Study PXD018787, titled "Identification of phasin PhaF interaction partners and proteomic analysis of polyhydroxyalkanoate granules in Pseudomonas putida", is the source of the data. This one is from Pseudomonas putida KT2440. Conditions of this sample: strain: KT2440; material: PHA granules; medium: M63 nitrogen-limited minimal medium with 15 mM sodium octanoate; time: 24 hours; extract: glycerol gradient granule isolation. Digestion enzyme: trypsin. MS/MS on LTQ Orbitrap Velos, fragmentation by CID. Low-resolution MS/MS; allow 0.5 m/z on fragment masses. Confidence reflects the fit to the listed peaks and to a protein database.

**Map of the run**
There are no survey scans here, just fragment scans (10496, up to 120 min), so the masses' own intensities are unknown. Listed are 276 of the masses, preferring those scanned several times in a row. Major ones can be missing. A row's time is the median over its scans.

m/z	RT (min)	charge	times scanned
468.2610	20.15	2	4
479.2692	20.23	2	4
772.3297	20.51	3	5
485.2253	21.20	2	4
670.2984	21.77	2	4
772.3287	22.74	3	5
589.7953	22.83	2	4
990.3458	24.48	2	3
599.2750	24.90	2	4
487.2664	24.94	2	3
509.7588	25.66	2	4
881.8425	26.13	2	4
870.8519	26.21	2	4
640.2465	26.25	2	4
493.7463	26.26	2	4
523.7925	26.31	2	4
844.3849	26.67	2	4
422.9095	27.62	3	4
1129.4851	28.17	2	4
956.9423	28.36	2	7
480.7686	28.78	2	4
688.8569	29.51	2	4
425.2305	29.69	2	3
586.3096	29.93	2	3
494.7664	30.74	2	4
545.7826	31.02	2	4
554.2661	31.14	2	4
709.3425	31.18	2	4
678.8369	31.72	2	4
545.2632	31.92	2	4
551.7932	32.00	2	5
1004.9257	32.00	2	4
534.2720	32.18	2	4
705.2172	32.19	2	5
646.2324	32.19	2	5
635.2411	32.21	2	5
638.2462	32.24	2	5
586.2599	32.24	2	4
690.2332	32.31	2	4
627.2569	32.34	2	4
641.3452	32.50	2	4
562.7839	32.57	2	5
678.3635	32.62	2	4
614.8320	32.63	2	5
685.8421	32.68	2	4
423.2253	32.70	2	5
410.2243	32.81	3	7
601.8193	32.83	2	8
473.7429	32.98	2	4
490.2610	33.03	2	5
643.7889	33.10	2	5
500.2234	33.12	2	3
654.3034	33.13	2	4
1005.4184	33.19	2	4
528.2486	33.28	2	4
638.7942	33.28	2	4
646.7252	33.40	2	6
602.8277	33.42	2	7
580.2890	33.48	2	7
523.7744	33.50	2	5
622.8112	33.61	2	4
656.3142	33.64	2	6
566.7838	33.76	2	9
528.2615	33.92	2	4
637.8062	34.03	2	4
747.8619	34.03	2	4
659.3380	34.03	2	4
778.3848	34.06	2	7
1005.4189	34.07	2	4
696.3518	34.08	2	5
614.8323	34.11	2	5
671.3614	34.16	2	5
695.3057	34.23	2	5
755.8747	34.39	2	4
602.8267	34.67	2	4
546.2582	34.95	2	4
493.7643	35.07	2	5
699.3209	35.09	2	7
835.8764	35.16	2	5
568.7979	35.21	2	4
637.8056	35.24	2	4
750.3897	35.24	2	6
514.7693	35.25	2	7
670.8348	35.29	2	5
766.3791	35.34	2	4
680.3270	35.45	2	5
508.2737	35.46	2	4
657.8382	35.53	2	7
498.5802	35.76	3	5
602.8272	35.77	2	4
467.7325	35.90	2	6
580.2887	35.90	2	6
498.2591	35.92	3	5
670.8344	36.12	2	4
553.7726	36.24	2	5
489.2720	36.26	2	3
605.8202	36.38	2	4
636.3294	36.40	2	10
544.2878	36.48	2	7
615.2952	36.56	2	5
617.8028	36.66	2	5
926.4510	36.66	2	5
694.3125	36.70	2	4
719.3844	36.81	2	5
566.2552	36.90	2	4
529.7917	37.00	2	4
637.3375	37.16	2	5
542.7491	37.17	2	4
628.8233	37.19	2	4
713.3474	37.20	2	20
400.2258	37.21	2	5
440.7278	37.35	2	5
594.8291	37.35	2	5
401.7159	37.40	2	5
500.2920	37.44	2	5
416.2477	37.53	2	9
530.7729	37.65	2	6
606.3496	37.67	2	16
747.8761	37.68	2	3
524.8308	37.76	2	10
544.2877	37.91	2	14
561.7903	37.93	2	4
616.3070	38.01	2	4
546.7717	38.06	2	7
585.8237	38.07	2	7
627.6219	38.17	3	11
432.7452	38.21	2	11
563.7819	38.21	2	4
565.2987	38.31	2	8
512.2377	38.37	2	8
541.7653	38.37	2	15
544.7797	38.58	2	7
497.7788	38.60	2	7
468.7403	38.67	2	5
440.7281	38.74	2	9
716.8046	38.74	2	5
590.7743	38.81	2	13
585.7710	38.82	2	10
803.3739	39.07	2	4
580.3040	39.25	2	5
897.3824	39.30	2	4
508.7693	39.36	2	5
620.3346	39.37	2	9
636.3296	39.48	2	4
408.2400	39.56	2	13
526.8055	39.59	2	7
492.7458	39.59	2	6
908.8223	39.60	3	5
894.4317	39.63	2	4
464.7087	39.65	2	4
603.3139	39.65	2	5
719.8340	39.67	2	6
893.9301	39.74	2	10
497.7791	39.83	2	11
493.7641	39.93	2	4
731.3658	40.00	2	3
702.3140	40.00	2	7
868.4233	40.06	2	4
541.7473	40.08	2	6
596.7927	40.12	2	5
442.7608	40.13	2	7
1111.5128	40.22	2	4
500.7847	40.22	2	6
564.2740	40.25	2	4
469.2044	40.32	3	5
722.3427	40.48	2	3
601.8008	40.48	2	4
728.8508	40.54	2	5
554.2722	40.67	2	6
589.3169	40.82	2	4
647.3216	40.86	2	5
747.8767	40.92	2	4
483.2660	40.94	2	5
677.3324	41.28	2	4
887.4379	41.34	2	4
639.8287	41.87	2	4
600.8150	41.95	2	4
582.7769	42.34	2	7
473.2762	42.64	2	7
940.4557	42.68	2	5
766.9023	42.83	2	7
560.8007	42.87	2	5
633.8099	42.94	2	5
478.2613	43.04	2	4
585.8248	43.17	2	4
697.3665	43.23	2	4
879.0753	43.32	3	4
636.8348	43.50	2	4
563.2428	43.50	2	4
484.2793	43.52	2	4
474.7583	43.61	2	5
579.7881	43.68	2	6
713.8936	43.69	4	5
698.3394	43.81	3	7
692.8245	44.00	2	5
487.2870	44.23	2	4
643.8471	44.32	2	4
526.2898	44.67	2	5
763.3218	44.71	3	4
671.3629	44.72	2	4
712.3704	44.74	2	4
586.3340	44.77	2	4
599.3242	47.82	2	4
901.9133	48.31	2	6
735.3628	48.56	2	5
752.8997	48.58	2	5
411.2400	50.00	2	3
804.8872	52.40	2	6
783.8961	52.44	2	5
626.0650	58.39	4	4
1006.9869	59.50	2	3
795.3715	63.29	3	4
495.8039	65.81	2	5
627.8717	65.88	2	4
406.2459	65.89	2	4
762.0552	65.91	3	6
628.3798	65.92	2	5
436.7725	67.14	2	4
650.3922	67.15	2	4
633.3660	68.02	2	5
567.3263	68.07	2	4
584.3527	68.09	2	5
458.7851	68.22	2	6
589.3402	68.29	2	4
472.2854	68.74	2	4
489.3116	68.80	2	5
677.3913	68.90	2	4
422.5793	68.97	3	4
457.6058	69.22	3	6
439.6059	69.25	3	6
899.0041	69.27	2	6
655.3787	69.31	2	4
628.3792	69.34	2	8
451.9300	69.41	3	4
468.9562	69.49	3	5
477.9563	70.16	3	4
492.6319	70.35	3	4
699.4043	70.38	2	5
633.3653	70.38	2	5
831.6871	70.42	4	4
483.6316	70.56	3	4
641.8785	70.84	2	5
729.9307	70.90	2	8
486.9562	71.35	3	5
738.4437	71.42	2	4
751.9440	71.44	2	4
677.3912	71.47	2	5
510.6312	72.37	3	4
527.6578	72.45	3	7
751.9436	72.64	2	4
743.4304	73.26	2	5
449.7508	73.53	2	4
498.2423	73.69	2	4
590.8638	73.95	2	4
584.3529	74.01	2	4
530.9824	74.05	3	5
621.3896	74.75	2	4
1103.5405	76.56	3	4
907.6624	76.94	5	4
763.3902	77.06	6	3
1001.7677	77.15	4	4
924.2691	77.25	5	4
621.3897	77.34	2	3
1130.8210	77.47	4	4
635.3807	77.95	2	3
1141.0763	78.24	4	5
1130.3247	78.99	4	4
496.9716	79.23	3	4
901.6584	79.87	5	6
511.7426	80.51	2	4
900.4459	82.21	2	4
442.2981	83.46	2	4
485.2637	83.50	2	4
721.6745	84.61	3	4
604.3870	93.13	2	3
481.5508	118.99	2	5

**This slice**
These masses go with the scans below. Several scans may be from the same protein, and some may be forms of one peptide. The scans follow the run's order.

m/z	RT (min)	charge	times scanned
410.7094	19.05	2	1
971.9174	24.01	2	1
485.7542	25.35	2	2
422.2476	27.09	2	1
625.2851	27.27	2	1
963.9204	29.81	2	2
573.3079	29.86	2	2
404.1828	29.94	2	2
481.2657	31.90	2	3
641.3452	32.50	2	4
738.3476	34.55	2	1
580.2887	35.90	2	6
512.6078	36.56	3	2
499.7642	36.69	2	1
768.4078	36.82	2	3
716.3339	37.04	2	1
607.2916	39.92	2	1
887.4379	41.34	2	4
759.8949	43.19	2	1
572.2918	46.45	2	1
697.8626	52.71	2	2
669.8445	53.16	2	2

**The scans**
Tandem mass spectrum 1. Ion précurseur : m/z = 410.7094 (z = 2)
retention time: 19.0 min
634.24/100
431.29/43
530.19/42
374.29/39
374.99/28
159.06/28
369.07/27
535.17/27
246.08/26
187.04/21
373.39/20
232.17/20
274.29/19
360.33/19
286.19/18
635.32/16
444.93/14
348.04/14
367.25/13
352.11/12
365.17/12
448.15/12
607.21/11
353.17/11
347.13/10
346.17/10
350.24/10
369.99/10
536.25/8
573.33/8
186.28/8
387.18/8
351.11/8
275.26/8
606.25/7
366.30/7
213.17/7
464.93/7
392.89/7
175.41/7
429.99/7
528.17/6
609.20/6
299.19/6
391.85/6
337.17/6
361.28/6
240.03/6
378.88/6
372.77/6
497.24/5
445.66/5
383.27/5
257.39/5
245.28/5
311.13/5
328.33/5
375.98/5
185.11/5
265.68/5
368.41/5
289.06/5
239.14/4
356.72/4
Peak assignments: 159.06 = a2; 187.04 = b2; 246.08 = y2; 286.19 = b3; 367.25 = y7 2+; 448.15 = y4; 535.17 = y5; 536.25 = y5 13C; 634.24 = y6; 635.32 = y6 13C
Top hit: SVVSSDAR (confidence 99%)
From: ABC transporter, ATP-binding protein/permease protein (PP_4542, Q88EC4)

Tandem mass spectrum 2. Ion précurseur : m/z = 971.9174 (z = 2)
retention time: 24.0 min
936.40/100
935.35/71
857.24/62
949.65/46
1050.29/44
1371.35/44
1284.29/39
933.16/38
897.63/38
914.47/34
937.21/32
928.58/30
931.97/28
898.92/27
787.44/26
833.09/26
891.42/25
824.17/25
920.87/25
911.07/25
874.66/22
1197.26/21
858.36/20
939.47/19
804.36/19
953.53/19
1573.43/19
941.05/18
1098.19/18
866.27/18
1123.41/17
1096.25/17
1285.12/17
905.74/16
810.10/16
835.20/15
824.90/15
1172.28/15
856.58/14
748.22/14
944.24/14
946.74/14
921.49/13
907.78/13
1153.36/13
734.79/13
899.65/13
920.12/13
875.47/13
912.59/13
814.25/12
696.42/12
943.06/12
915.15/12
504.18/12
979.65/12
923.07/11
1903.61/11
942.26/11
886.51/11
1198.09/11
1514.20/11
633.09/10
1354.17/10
Peak assignments: 504.18 = y4; 633.09 = y5; 748.22 = y6; 835.20 = y7; 1050.29 = y9; 1197.26 = y10; 1198.09 = y10 13C; 1284.29 = y11; 1285.12 = y11 13C; 1371.35 = y12
Top hit: VISASNSSM[Oxidation]TNSDEQSNR (confidence 99%)
From: Methyl-accepting chemotaxis protein McpG (mcpG, Q88N45)

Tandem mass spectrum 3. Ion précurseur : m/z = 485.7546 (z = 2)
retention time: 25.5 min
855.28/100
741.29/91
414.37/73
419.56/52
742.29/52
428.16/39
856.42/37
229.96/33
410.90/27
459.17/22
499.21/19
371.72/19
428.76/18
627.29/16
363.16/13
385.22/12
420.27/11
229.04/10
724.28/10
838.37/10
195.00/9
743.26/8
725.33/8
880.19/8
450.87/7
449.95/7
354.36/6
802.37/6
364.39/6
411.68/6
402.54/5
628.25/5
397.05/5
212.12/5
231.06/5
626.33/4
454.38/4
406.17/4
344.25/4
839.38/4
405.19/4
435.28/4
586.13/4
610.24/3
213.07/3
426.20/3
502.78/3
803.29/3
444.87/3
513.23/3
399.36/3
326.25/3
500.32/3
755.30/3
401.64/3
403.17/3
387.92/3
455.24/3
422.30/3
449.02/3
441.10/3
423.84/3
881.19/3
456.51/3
Peak assignments: 229.04 = y2; 229.96 = b2; 385.22 = y3; 428.16 = b7 2+; 499.21 = y4; 500.32 = y4 13C; 586.13 = b5; 610.24 = y5-NH3; 627.29 = y5; 628.25 = y5 13C; 724.28 = b6-H2O or y6-NH3; 741.29 = y6; 838.37 = b7-NH3; 839.38 = b7-NH3 13C; 855.28 = b7; 856.42 = b7 13C
Top hit: TQNQNRLP (confidence 99%)
From: Large-conductance mechanosensitive channel (mscL, Q88E23)

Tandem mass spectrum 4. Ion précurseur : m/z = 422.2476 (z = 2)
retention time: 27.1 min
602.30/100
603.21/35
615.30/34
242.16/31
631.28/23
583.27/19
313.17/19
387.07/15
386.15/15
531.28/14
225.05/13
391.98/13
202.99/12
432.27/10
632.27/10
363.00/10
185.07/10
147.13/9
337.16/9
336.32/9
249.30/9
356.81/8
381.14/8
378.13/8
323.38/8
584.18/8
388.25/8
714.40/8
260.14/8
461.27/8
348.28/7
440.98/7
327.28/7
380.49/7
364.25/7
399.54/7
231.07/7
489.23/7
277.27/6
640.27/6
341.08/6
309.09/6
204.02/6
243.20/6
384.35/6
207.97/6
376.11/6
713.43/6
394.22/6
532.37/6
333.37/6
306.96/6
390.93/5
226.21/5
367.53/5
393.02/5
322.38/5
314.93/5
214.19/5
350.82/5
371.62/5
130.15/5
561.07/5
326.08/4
Peak assignments: 130.15 = y1-NH3; 147.13 = y1; 214.19 = a2; 225.05 = b2-NH3; 242.16 = b2; 313.17 = b3; 356.81 = y7-H2O 2+; 394.22 = b4-H2O; 432.27 = y4; 531.28 = y5; 532.37 = y5 13C; 602.30 = y6; 603.21 = y6 13C; 640.27 = b6; 713.43 = y7-NH3
Top hit: LQAVVEGK (confidence 95%)
From: Toxin secretion ATP-binding protein (paxB, Q88RG3)

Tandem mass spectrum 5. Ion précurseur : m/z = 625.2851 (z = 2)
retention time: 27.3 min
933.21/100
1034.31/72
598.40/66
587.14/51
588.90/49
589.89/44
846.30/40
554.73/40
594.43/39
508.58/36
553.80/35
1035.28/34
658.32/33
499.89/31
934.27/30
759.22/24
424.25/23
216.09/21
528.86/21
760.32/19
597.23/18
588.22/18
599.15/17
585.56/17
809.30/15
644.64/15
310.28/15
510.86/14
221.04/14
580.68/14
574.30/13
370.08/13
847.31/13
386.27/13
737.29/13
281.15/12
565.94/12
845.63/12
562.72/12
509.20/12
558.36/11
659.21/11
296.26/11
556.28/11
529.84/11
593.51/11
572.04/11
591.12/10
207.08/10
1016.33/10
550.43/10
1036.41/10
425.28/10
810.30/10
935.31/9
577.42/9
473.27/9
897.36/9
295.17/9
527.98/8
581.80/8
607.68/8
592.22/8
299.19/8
Peak assignments: 216.09 = b2; 299.19 = b3-H2O; 310.28 = y2; 424.25 = y3; 587.14 = y4; 588.22 = y4 13C; 658.32 = y5; 659.21 = y5 13C; 759.22 = y6; 809.30 = b8-NH3; 810.30 = b8-NH3 13C; 846.30 = y7; 847.31 = y7 13C; 933.21 = y8; 934.27 = y8 13C; 1016.33 = y9-H2O; 1034.31 = y9; 1035.28 = y9 13C
Top hit: NTTSSTAYNYK (confidence 99%)
From: cytochrome-c oxidase (ccoN-I, Q88F49)

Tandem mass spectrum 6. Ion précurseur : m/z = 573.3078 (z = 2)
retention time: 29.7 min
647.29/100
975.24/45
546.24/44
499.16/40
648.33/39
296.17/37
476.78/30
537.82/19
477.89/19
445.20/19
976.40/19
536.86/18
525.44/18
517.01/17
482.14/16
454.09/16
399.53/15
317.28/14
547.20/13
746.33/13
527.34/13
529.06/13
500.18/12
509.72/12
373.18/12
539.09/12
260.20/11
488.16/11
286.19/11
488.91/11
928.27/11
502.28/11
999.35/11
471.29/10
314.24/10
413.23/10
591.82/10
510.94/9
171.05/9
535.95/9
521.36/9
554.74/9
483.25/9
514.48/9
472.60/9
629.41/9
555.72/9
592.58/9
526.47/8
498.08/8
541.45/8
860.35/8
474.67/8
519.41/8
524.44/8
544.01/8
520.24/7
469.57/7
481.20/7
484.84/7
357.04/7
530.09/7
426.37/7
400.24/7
Peak assignments: 171.05 = b2; 286.19 = b3; 317.28 = y3; 400.24 = b4; 445.20 = y4; 481.20 = b5-H2O; 482.14 = b5-NH3; 488.16 = y9 2+; 499.16 = b5; 500.18 = b5 13C; 537.82 = y10 2+; 546.24 = y5; 547.20 = y5 13C; 647.29 = y6; 648.33 = y6 13C; 746.33 = y7; 860.35 = y8; 928.27 = b9; 975.24 = y9; 976.40 = y9 13C; 999.35 = b10
Top hit: AVDNVTTQVAK (confidence 99%)
From: Glutamine transport ATP-binding protein GlnQ (glnQ, Q88D07)

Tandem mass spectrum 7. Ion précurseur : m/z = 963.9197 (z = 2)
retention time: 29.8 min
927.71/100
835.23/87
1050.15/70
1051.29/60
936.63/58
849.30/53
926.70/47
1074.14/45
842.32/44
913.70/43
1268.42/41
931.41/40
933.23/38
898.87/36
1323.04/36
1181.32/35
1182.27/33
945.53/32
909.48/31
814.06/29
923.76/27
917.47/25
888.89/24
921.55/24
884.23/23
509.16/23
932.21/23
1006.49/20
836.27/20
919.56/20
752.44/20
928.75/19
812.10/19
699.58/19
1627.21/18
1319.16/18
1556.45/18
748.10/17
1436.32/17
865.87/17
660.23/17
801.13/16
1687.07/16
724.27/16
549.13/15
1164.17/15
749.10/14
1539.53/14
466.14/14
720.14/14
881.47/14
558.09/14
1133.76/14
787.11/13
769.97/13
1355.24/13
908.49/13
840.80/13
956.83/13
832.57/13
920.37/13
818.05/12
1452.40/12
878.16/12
Against scan 2, the neutral mass is about 16.00 Da lighter. Recurring here: that scan's y6, y7 and y9. Shifted by that mass: that scan's y10 to 1181.32, y11 to 1268.42, y12 to 1355.24.
Peak assignments: 748.10 = y6; 835.23 = y7; 836.27 = y7 13C; 1050.15 = y9; 1181.32 = y10; 1268.42 = y11; 1355.24 = y12; 1452.40 = y13-NH3; 1539.53 = y14-NH3; 1556.45 = y14
Top hit: VISASNSSMTNSDEQSNR (confidence 90%)
From: Methyl-accepting chemotaxis protein McpG (mcpG, Q88N45)

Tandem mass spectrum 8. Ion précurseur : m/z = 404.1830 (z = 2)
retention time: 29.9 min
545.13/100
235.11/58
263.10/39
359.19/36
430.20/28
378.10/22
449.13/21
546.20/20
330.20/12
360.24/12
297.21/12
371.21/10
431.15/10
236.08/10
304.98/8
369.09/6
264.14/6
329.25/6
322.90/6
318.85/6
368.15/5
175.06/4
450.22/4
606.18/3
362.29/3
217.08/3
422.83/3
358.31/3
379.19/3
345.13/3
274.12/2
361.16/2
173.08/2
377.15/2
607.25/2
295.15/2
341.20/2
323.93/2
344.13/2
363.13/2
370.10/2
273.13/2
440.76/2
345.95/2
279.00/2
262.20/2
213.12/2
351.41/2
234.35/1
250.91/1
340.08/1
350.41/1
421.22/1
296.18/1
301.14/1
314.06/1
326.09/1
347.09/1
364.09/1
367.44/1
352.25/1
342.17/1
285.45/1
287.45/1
Peak assignments: 175.06 = y1; 235.11 = a2; 263.10 = b2; 341.20 = y3-H2O; 359.19 = y3; 360.24 = y3 13C; 378.10 = b3; 379.19 = b3 13C; 430.20 = y4; 449.13 = b4; 450.22 = b4 13C; 545.13 = y5; 546.20 = b5
Top hit: DFDAPSR (confidence 99%)
From: Lipoprotein (PP_1238, Q88NH1)

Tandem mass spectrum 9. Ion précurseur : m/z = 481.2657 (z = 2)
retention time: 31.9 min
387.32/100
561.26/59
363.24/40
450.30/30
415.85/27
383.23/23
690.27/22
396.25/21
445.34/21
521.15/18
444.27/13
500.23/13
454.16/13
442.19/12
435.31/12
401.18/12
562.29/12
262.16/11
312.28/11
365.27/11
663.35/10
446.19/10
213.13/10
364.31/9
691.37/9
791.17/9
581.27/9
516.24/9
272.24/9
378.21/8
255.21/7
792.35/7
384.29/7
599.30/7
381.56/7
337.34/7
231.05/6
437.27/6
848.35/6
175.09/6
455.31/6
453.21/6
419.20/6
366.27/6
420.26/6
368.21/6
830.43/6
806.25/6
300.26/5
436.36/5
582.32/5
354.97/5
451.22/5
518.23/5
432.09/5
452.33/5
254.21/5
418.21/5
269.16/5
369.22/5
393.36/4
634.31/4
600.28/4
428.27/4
Peak assignments: 175.09 = y1; 254.21 = b3-H2O; 262.16 = y2; 272.24 = b3 or y5-H2O 2+; 363.24 = y3; 364.31 = y3 13C; 383.23 = b4-H2O; 384.29 = b4-H2O 13C; 387.32 = y7-H2O 2+; 396.25 = y7 2+; 401.18 = b4; 444.27 = y4-H2O; 500.23 = b5; 561.26 = y5; 562.29 = y5 13C; 581.27 = b6-H2O; 599.30 = b6; 690.27 = y6; 691.37 = y6 13C; 830.43 = y8-H2O; 848.35 = y8
Top hit: LGTEVVTSR (confidence 99%)
From: Probable malate:quinone oxidoreductase 3 (mqo3, Q88IS4)

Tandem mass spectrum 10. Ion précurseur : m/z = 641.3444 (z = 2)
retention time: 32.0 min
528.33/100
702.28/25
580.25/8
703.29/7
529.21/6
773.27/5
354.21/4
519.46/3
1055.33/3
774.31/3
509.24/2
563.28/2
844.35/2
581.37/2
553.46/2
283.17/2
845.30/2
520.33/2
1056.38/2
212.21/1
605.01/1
Peak assignments: 509.24 = b5; 528.33 = y10 2+; 563.28 = b6-NH3; 580.25 = b6; 581.37 = b6 13C; 702.28 = y6; 703.29 = y6 13C; 773.27 = y7; 774.31 = y7 13C; 844.35 = y8; 1055.33 = y10; 1056.38 = y10 13C
Top hit: LLPNAAPSNTQR (confidence 90%)
From: Z-ring associated protein G (PP_1309, Q88NA3)

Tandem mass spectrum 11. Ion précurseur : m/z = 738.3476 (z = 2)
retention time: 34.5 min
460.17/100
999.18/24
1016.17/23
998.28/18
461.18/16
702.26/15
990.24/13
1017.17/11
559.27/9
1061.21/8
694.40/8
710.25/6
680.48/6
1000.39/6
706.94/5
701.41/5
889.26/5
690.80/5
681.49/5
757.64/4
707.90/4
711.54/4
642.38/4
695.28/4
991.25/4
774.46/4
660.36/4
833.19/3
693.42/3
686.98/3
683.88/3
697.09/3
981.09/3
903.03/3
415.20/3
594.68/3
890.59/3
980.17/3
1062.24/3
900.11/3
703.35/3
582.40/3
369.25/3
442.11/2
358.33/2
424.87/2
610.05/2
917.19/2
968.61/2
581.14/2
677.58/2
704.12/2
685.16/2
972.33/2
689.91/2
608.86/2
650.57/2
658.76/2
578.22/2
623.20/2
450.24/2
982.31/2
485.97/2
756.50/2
Peak assignments: 442.11 = y4-H2O; 460.17 = y4; 461.18 = y4 13C; 485.97 = b5; 559.27 = y5; 702.26 = b7; 703.35 = b7 13C; 900.11 = b9-NH3; 917.19 = b9; 972.33 = y9-H2O; 990.24 = y9; 991.25 = y9 13C; 998.28 = b10-H2O; 999.18 = b10-NH3; 1016.17 = b10; 1017.17 = b10 13C; 1061.21 = y10; 1062.24 = y10 13C
Top hit: ADDIATDNTVPSTR (confidence 99%)
From: Flagellar L-ring protein (flgH, Q88ER9)

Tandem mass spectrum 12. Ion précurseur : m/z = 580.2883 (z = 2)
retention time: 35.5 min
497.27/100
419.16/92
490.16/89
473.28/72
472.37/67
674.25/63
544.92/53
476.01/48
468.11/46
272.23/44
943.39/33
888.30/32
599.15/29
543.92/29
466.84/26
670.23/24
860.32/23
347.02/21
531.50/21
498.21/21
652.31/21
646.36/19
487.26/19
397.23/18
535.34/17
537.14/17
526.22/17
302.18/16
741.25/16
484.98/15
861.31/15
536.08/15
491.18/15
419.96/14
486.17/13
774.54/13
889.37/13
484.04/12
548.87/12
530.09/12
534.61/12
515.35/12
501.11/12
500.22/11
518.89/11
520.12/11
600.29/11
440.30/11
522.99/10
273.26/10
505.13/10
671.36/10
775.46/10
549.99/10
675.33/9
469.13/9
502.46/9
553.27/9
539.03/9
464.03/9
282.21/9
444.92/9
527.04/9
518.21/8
Peak assignments: 272.23 = y2 or a3; 419.16 = y3; 468.11 = b5-H2O; 469.13 = b5-H2O 13C; 490.16 = y4; 491.18 = y4 13C; 599.15 = b6; 600.29 = b6 13C; 670.23 = b7; 671.36 = b7 13C; 674.25 = y6; 675.33 = y6 13C; 741.25 = b8; 860.32 = y8; 861.31 = y8 13C; 888.30 = b9; 889.37 = b9 13C
Top hit: EAVDAIAAM[Oxidation]PR (confidence 99%)
From: Dihydroorotate dehydrogenase (quinone) (pyrD, Q88L40)

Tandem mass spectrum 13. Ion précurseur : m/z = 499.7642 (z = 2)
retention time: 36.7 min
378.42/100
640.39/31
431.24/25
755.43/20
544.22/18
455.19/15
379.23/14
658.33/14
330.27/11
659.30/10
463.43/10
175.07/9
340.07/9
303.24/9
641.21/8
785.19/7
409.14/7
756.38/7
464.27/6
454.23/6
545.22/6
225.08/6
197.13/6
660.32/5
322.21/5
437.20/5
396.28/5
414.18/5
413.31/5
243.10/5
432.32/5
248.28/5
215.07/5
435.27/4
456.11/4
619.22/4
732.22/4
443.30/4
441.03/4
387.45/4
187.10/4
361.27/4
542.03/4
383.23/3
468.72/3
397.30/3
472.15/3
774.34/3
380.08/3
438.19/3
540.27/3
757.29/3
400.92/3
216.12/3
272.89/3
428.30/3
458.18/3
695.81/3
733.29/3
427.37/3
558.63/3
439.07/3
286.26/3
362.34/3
Peak assignments: 175.07 = y1; 197.13 = a2; 225.08 = b2; 303.24 = y2; 330.27 = y5 2+; 340.07 = b3; 414.18 = y3-NH3; 431.24 = y3; 432.32 = y3 13C; 437.20 = b4-H2O; 455.19 = b4; 456.11 = b4 13C; 544.22 = y4; 545.22 = y4 13C; 659.30 = y5; 660.32 = y5 13C; 774.34 = y6
Top hit: [Gln->pyro-Glu]-QLDDIQKR (confidence 99%)
From: Z-ring associated protein G (PP_1309, Q88NA3)

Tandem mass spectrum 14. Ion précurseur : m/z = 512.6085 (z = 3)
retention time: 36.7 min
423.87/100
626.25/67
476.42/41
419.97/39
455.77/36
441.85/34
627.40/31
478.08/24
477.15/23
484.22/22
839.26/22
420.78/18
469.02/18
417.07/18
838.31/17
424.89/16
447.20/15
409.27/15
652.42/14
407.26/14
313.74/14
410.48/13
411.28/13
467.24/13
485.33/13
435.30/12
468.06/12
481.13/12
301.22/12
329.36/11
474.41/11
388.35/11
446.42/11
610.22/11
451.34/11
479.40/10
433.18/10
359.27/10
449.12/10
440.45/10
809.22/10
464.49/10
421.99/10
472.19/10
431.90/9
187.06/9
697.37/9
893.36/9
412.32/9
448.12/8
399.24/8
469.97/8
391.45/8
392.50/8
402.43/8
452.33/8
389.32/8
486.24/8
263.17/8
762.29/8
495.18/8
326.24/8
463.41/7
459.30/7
Peak assignments: 313.74 = y6 2+; 419.97 = y9 2+ or b9 2+; 455.77 = b10 2+; 469.02 = y10 2+; 481.13 = b5-H2O; 495.18 = b11-H2O 2+; 626.25 = y6; 627.40 = y6 13C; 697.37 = y7 or b7; 839.26 = b9 or y9
Top hit: QATPTTPAAAPTVPGR (confidence 90%)
From: Tim44-like domain-containing protein (PP_5353, Q88C30)

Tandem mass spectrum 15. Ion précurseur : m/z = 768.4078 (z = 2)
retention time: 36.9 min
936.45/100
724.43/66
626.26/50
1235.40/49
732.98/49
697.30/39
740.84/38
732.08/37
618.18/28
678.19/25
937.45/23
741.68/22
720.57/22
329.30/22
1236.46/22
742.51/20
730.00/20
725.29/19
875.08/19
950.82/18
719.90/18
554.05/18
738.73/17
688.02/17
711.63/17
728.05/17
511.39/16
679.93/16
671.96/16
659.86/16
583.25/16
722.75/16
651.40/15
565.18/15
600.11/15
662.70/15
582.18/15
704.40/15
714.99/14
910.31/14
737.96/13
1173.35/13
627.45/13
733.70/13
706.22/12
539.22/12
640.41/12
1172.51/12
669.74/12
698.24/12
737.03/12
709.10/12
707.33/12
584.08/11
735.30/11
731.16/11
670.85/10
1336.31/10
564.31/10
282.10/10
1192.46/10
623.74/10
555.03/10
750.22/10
Peak assignments: 582.18 = b6-H2O; 583.25 = b6-NH3; 600.11 = b6; 626.26 = y6; 627.45 = y6 13C; 697.30 = y7 or b7; 704.40 = y15 2+; 910.31 = b10; 936.45 = y10; 937.45 = y10 13C; 1235.40 = y13; 1236.46 = y13 13C
Top hit: QATPTTPAAAPTVPGR (confidence 90%)
From: Tim44-like domain-containing protein (PP_5353, Q88C30)

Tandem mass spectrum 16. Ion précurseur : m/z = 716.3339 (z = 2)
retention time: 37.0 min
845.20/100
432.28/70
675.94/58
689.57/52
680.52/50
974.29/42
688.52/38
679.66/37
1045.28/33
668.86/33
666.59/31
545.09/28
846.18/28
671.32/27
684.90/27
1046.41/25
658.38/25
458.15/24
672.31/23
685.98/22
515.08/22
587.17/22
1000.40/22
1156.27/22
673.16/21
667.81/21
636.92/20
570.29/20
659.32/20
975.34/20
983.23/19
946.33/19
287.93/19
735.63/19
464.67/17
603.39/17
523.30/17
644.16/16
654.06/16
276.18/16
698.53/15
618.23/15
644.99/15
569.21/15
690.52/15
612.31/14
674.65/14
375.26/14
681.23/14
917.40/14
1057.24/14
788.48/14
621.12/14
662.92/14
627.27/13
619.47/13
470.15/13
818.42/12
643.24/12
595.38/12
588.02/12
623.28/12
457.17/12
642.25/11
Peak assignments: 287.93 = b3; 432.28 = y4; 458.15 = b5; 523.30 = y10 2+; 545.09 = y5; 587.17 = b6; 644.16 = b7; 845.20 = y8; 846.18 = y8 13C; 974.29 = y9; 975.34 = y9 13C; 983.23 = b10-NH3; 1000.40 = b10; 1045.28 = y10; 1046.41 = y10 13C; 1057.24 = b11; 1156.27 = b12
Top hit: GDDVAEGDQIGVTR (confidence 99%)
From: Putative glutamine transport system permease protein GlnP (PP_5023, Q88D06)

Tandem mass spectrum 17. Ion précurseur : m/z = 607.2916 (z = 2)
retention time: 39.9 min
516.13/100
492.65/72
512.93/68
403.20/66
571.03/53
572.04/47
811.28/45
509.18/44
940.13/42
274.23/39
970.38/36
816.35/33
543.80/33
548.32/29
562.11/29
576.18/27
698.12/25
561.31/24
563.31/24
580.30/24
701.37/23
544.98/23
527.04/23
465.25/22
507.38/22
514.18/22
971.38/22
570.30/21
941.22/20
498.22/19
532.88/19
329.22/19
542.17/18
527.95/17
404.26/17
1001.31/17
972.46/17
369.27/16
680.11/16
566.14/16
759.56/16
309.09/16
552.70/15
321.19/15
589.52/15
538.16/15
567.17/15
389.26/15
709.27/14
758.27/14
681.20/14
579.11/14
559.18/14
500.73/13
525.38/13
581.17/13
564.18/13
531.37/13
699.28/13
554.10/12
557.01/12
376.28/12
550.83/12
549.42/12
Peak assignments: 274.23 = y2; 403.20 = y3; 404.26 = y3 13C; 498.22 = y4-H2O; 512.93 = b5; 516.13 = y4; 570.30 = b6; 680.11 = b7-H2O; 698.12 = b7; 699.28 = b7 13C; 701.37 = y6; 811.28 = b8; 816.35 = y7; 940.13 = b9; 941.22 = b9 13C
Top hit: [Gln->pyro-Glu]-QATNDGQLEVR (confidence 99%)
From: Uncharacterized protein (PP_1135, Q88NS0)

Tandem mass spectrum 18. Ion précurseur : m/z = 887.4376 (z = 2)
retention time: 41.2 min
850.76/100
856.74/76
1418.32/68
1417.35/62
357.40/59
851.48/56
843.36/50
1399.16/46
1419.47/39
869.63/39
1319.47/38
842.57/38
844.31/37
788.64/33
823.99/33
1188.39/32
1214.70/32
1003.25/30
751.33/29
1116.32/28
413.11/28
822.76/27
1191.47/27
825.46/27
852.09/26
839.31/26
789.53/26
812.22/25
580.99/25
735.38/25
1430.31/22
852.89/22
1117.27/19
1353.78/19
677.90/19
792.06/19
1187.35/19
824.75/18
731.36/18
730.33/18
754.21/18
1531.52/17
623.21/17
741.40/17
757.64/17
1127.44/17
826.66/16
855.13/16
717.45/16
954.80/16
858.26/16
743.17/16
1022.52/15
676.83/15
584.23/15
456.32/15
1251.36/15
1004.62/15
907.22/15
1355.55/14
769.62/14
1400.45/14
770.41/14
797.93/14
Peak assignments: 456.32 = y4; 584.23 = y6; 731.36 = y7; 1003.25 = y10; 1116.32 = y11; 1117.27 = y11 13C; 1187.35 = y12; 1355.55 = y14-H2O; 1400.45 = b17-NH3; 1417.35 = b17; 1418.32 = b17 13C; 1430.31 = y15
Top hit: GGAASGGEALNTGM[Oxidation]GAVPLK (confidence 90%)
From: Quinate dehydrogenase (Quinone) (quiA, Q88GZ6)

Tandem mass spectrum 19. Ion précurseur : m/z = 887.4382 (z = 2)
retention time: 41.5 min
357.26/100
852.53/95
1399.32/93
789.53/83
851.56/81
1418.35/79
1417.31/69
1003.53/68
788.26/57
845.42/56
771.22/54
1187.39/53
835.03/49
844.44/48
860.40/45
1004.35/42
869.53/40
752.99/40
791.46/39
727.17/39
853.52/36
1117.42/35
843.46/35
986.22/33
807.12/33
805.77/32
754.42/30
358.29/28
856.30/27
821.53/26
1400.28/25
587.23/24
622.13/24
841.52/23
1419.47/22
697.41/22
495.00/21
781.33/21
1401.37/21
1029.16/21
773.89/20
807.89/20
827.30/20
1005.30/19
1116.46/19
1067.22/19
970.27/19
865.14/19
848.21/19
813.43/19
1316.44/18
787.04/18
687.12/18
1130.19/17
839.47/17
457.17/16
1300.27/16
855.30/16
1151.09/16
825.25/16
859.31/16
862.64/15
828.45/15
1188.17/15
Same precursor as scan 18 and at about the same time. The peaks in common include scan 18's b17, y10, y11 and y12.
Peak assignments: 357.26 = y3; 358.29 = y3 13C; 587.23 = b8; 687.12 = y14 2+; 771.22 = b10; 788.26 = y8; 986.22 = b12; 1003.53 = y10; 1004.35 = y10 13C; 1116.46 = y11; 1187.39 = y12; 1300.27 = b16-H2O; 1316.44 = y13; 1417.31 = b17
Top hit: GGAASGGEALNTGM[Oxidation]GAVPLK (confidence 90%)
From: Quinate dehydrogenase (Quinone) (quiA, Q88GZ6)

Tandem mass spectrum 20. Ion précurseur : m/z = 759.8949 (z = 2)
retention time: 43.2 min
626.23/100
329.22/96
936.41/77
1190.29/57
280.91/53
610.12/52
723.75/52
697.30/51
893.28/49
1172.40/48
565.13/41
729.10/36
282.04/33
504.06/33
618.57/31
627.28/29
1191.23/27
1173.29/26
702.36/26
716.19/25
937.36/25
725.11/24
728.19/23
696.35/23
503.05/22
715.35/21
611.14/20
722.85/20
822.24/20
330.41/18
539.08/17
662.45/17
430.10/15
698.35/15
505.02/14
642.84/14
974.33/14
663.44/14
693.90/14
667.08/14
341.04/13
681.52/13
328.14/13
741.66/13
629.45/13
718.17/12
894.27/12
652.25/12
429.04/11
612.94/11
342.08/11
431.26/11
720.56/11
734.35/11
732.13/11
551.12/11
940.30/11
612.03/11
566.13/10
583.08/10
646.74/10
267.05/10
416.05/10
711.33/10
Compared with scan 15, the neutral mass is about 17.03 Da lighter. Shared peaks include that scan's y6 and y10. Moved by the same mass: that scan's b6 to 583.08, b10 to 893.28.
Peak assignments: 267.05 = b3-NH3; 329.22 = y3; 565.13 = b6-H2O; 583.08 = b6; 618.57 = y13 2+; 626.23 = y6; 627.28 = y6 13C; 652.25 = a7; 697.30 = y7; 698.35 = y7 13C; 822.24 = b9; 893.28 = b10; 894.27 = b10 13C; 936.41 = y10; 937.36 = y10 13C
Top hit: [Gln->pyro-Glu]-QATPTTPAAAPTVPGR (confidence 90%)
From: Tim44-like domain-containing protein (PP_5353, Q88C30)

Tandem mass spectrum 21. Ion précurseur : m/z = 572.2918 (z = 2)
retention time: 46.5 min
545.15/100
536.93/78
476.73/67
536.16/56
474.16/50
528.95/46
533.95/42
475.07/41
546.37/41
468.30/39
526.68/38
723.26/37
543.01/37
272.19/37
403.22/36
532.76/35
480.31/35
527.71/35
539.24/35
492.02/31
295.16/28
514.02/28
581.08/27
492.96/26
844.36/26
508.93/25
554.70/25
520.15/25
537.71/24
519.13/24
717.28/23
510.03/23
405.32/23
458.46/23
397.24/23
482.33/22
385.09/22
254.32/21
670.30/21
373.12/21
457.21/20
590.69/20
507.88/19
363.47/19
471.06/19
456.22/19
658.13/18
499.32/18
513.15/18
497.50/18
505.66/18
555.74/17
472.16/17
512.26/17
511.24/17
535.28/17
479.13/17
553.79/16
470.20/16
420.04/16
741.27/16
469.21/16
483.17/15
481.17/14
Against scan 12, the neutral mass is about 15.99 Da lighter. The peaks in common include scan 12's b7 and b8. Moved by the same mass: scan 12's y3 to 403.22, y4 to 474.16, y6 to 658.13, y8 to 844.36.
Peak assignments: 272.19 = y2 or a3; 385.09 = y3-H2O; 397.24 = b4-H2O; 403.22 = y3; 456.22 = y4-H2O; 457.21 = y4-NH3; 474.16 = y4; 507.88 = y10 2+; 545.15 = y5; 658.13 = y6; 670.30 = b7; 741.27 = b8; 844.36 = y8
Top hit: EAVDAIAAMPR (confidence 99%)
From: Dihydroorotate dehydrogenase (quinone) (pyrD, Q88L40)

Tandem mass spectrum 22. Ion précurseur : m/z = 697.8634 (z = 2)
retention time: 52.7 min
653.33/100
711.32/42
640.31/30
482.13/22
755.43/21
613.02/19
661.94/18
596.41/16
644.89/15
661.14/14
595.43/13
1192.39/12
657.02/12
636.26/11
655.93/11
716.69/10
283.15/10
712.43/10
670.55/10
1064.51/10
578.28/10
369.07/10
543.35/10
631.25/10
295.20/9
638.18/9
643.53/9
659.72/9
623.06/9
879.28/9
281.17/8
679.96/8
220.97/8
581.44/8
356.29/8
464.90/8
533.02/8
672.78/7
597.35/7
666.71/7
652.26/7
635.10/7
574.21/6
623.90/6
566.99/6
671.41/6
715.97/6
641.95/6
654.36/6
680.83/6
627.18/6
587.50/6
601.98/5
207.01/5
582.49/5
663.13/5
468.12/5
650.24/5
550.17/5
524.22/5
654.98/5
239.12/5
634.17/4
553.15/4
Peak assignments: 295.20 = b3-H2O; 524.22 = b5-NH3; 640.31 = b6; 711.32 = b7; 712.43 = b7 13C; 755.43 = y8; 1064.51 = b11
Top hit: [Carbamidomethyl]-SPALDVAPANAQLA (confidence 20%); else SPALD[Carbamidomethyl]VAPANAQLA (confidence 20%)
From: cytochrome-c oxidase (ccoN-I, Q88F49), if the peptide is right

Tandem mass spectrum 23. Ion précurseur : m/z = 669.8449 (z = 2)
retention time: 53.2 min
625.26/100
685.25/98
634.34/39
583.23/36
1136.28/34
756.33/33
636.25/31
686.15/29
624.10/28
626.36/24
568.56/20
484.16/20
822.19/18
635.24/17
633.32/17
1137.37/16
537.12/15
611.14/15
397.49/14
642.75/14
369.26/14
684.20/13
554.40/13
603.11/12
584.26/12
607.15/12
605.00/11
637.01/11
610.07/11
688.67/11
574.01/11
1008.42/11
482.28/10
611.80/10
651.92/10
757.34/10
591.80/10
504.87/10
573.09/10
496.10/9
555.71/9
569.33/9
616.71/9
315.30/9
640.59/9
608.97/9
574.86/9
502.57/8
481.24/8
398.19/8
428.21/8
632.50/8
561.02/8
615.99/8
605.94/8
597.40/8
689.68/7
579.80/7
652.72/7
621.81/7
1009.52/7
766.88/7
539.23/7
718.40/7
Peak assignments: 369.26 = b4; 484.16 = b5; 583.23 = b6; 584.26 = b6 13C; 636.25 = b7-H2O; 685.25 = y7; 686.15 = y7 13C; 756.33 = y8; 757.34 = y8 13C; 1008.42 = b11; 1009.52 = b11 13C
Top hit: SPALDVAPAN[Deamidated]AQLA (confidence 95%)
From: cytochrome-c oxidase (ccoN-I, Q88F49)

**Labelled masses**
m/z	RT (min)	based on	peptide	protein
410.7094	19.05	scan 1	SVVSSDAR	ABC transporter, ATP-binding protein/permease protein (Q88EC4)
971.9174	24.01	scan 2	VISASNSSM[Oxidation]TNSDEQSNR	mcpG
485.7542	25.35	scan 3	TQNQNRLP	mscL
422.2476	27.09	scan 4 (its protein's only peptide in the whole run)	LQAVVEGK	paxB (rests on one peptide)
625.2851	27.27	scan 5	NTTSSTAYNYK	ccoN-I
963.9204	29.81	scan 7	VISASNSSMTNSDEQSNR	mcpG
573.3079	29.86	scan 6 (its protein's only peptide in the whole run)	AVDNVTTQVAK	glnQ (rests on one peptide)
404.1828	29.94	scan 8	DFDAPSR	Lipoprotein (Q88NH1)
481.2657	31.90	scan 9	LGTEVVTSR	mqo3
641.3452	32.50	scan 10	LLPNAAPSNTQR	Z-ring associated protein G (Q88NA3)
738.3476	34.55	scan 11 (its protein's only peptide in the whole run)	ADDIATDNTVPSTR	flgH (rests on one peptide)
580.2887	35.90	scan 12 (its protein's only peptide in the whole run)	EAVDAIAAM[Oxidation]PR	pyrD (rests on one peptide)
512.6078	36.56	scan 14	QATPTTPAAAPTVPGR	Tim44-like domain-containing protein (Q88C30)
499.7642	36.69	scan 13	[Gln->pyro-Glu]-QLDDIQKR	Z-ring associated protein G (Q88NA3)
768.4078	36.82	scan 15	QATPTTPAAAPTVPGR	Tim44-like domain-containing protein (Q88C30)
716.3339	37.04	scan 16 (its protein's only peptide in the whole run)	GDDVAEGDQIGVTR	Putative glutamine transport system permease protein GlnP (Q88D06) (rests on one peptide)
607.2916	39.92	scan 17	[Gln->pyro-Glu]-QATNDGQLEVR	Uncharacterized protein (Q88NS0)
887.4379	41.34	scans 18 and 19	GGAASGGEALNTGM[Oxidation]GAVPLK	quiA
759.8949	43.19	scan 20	[Gln->pyro-Glu]-QATPTTPAAAPTVPGR	Tim44-like domain-containing protein (Q88C30)
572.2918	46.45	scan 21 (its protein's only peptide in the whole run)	EAVDAIAAMPR	pyrD (rests on one peptide)
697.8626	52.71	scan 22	[Carbamidomethyl]-SPALDVAPANAQLA (only a guess)	ccoN-I, if the peptide is right
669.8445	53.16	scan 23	SPALDVAPAN[Deamidated]AQLA	ccoN-I

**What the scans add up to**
- Scans 5 and 23: 2 peptides of cytochrome-c oxidase (ccoN-I, Q88F49). These scans cover residues 2-12 and 461-474 of its 474 residues. Scan 22 may belong here too.
- Scans 10 and 13: 2 peptides of Z-ring associated protein G (PP_1309, Q88NA3). These scans cover residues 28-47 of its 145 residues.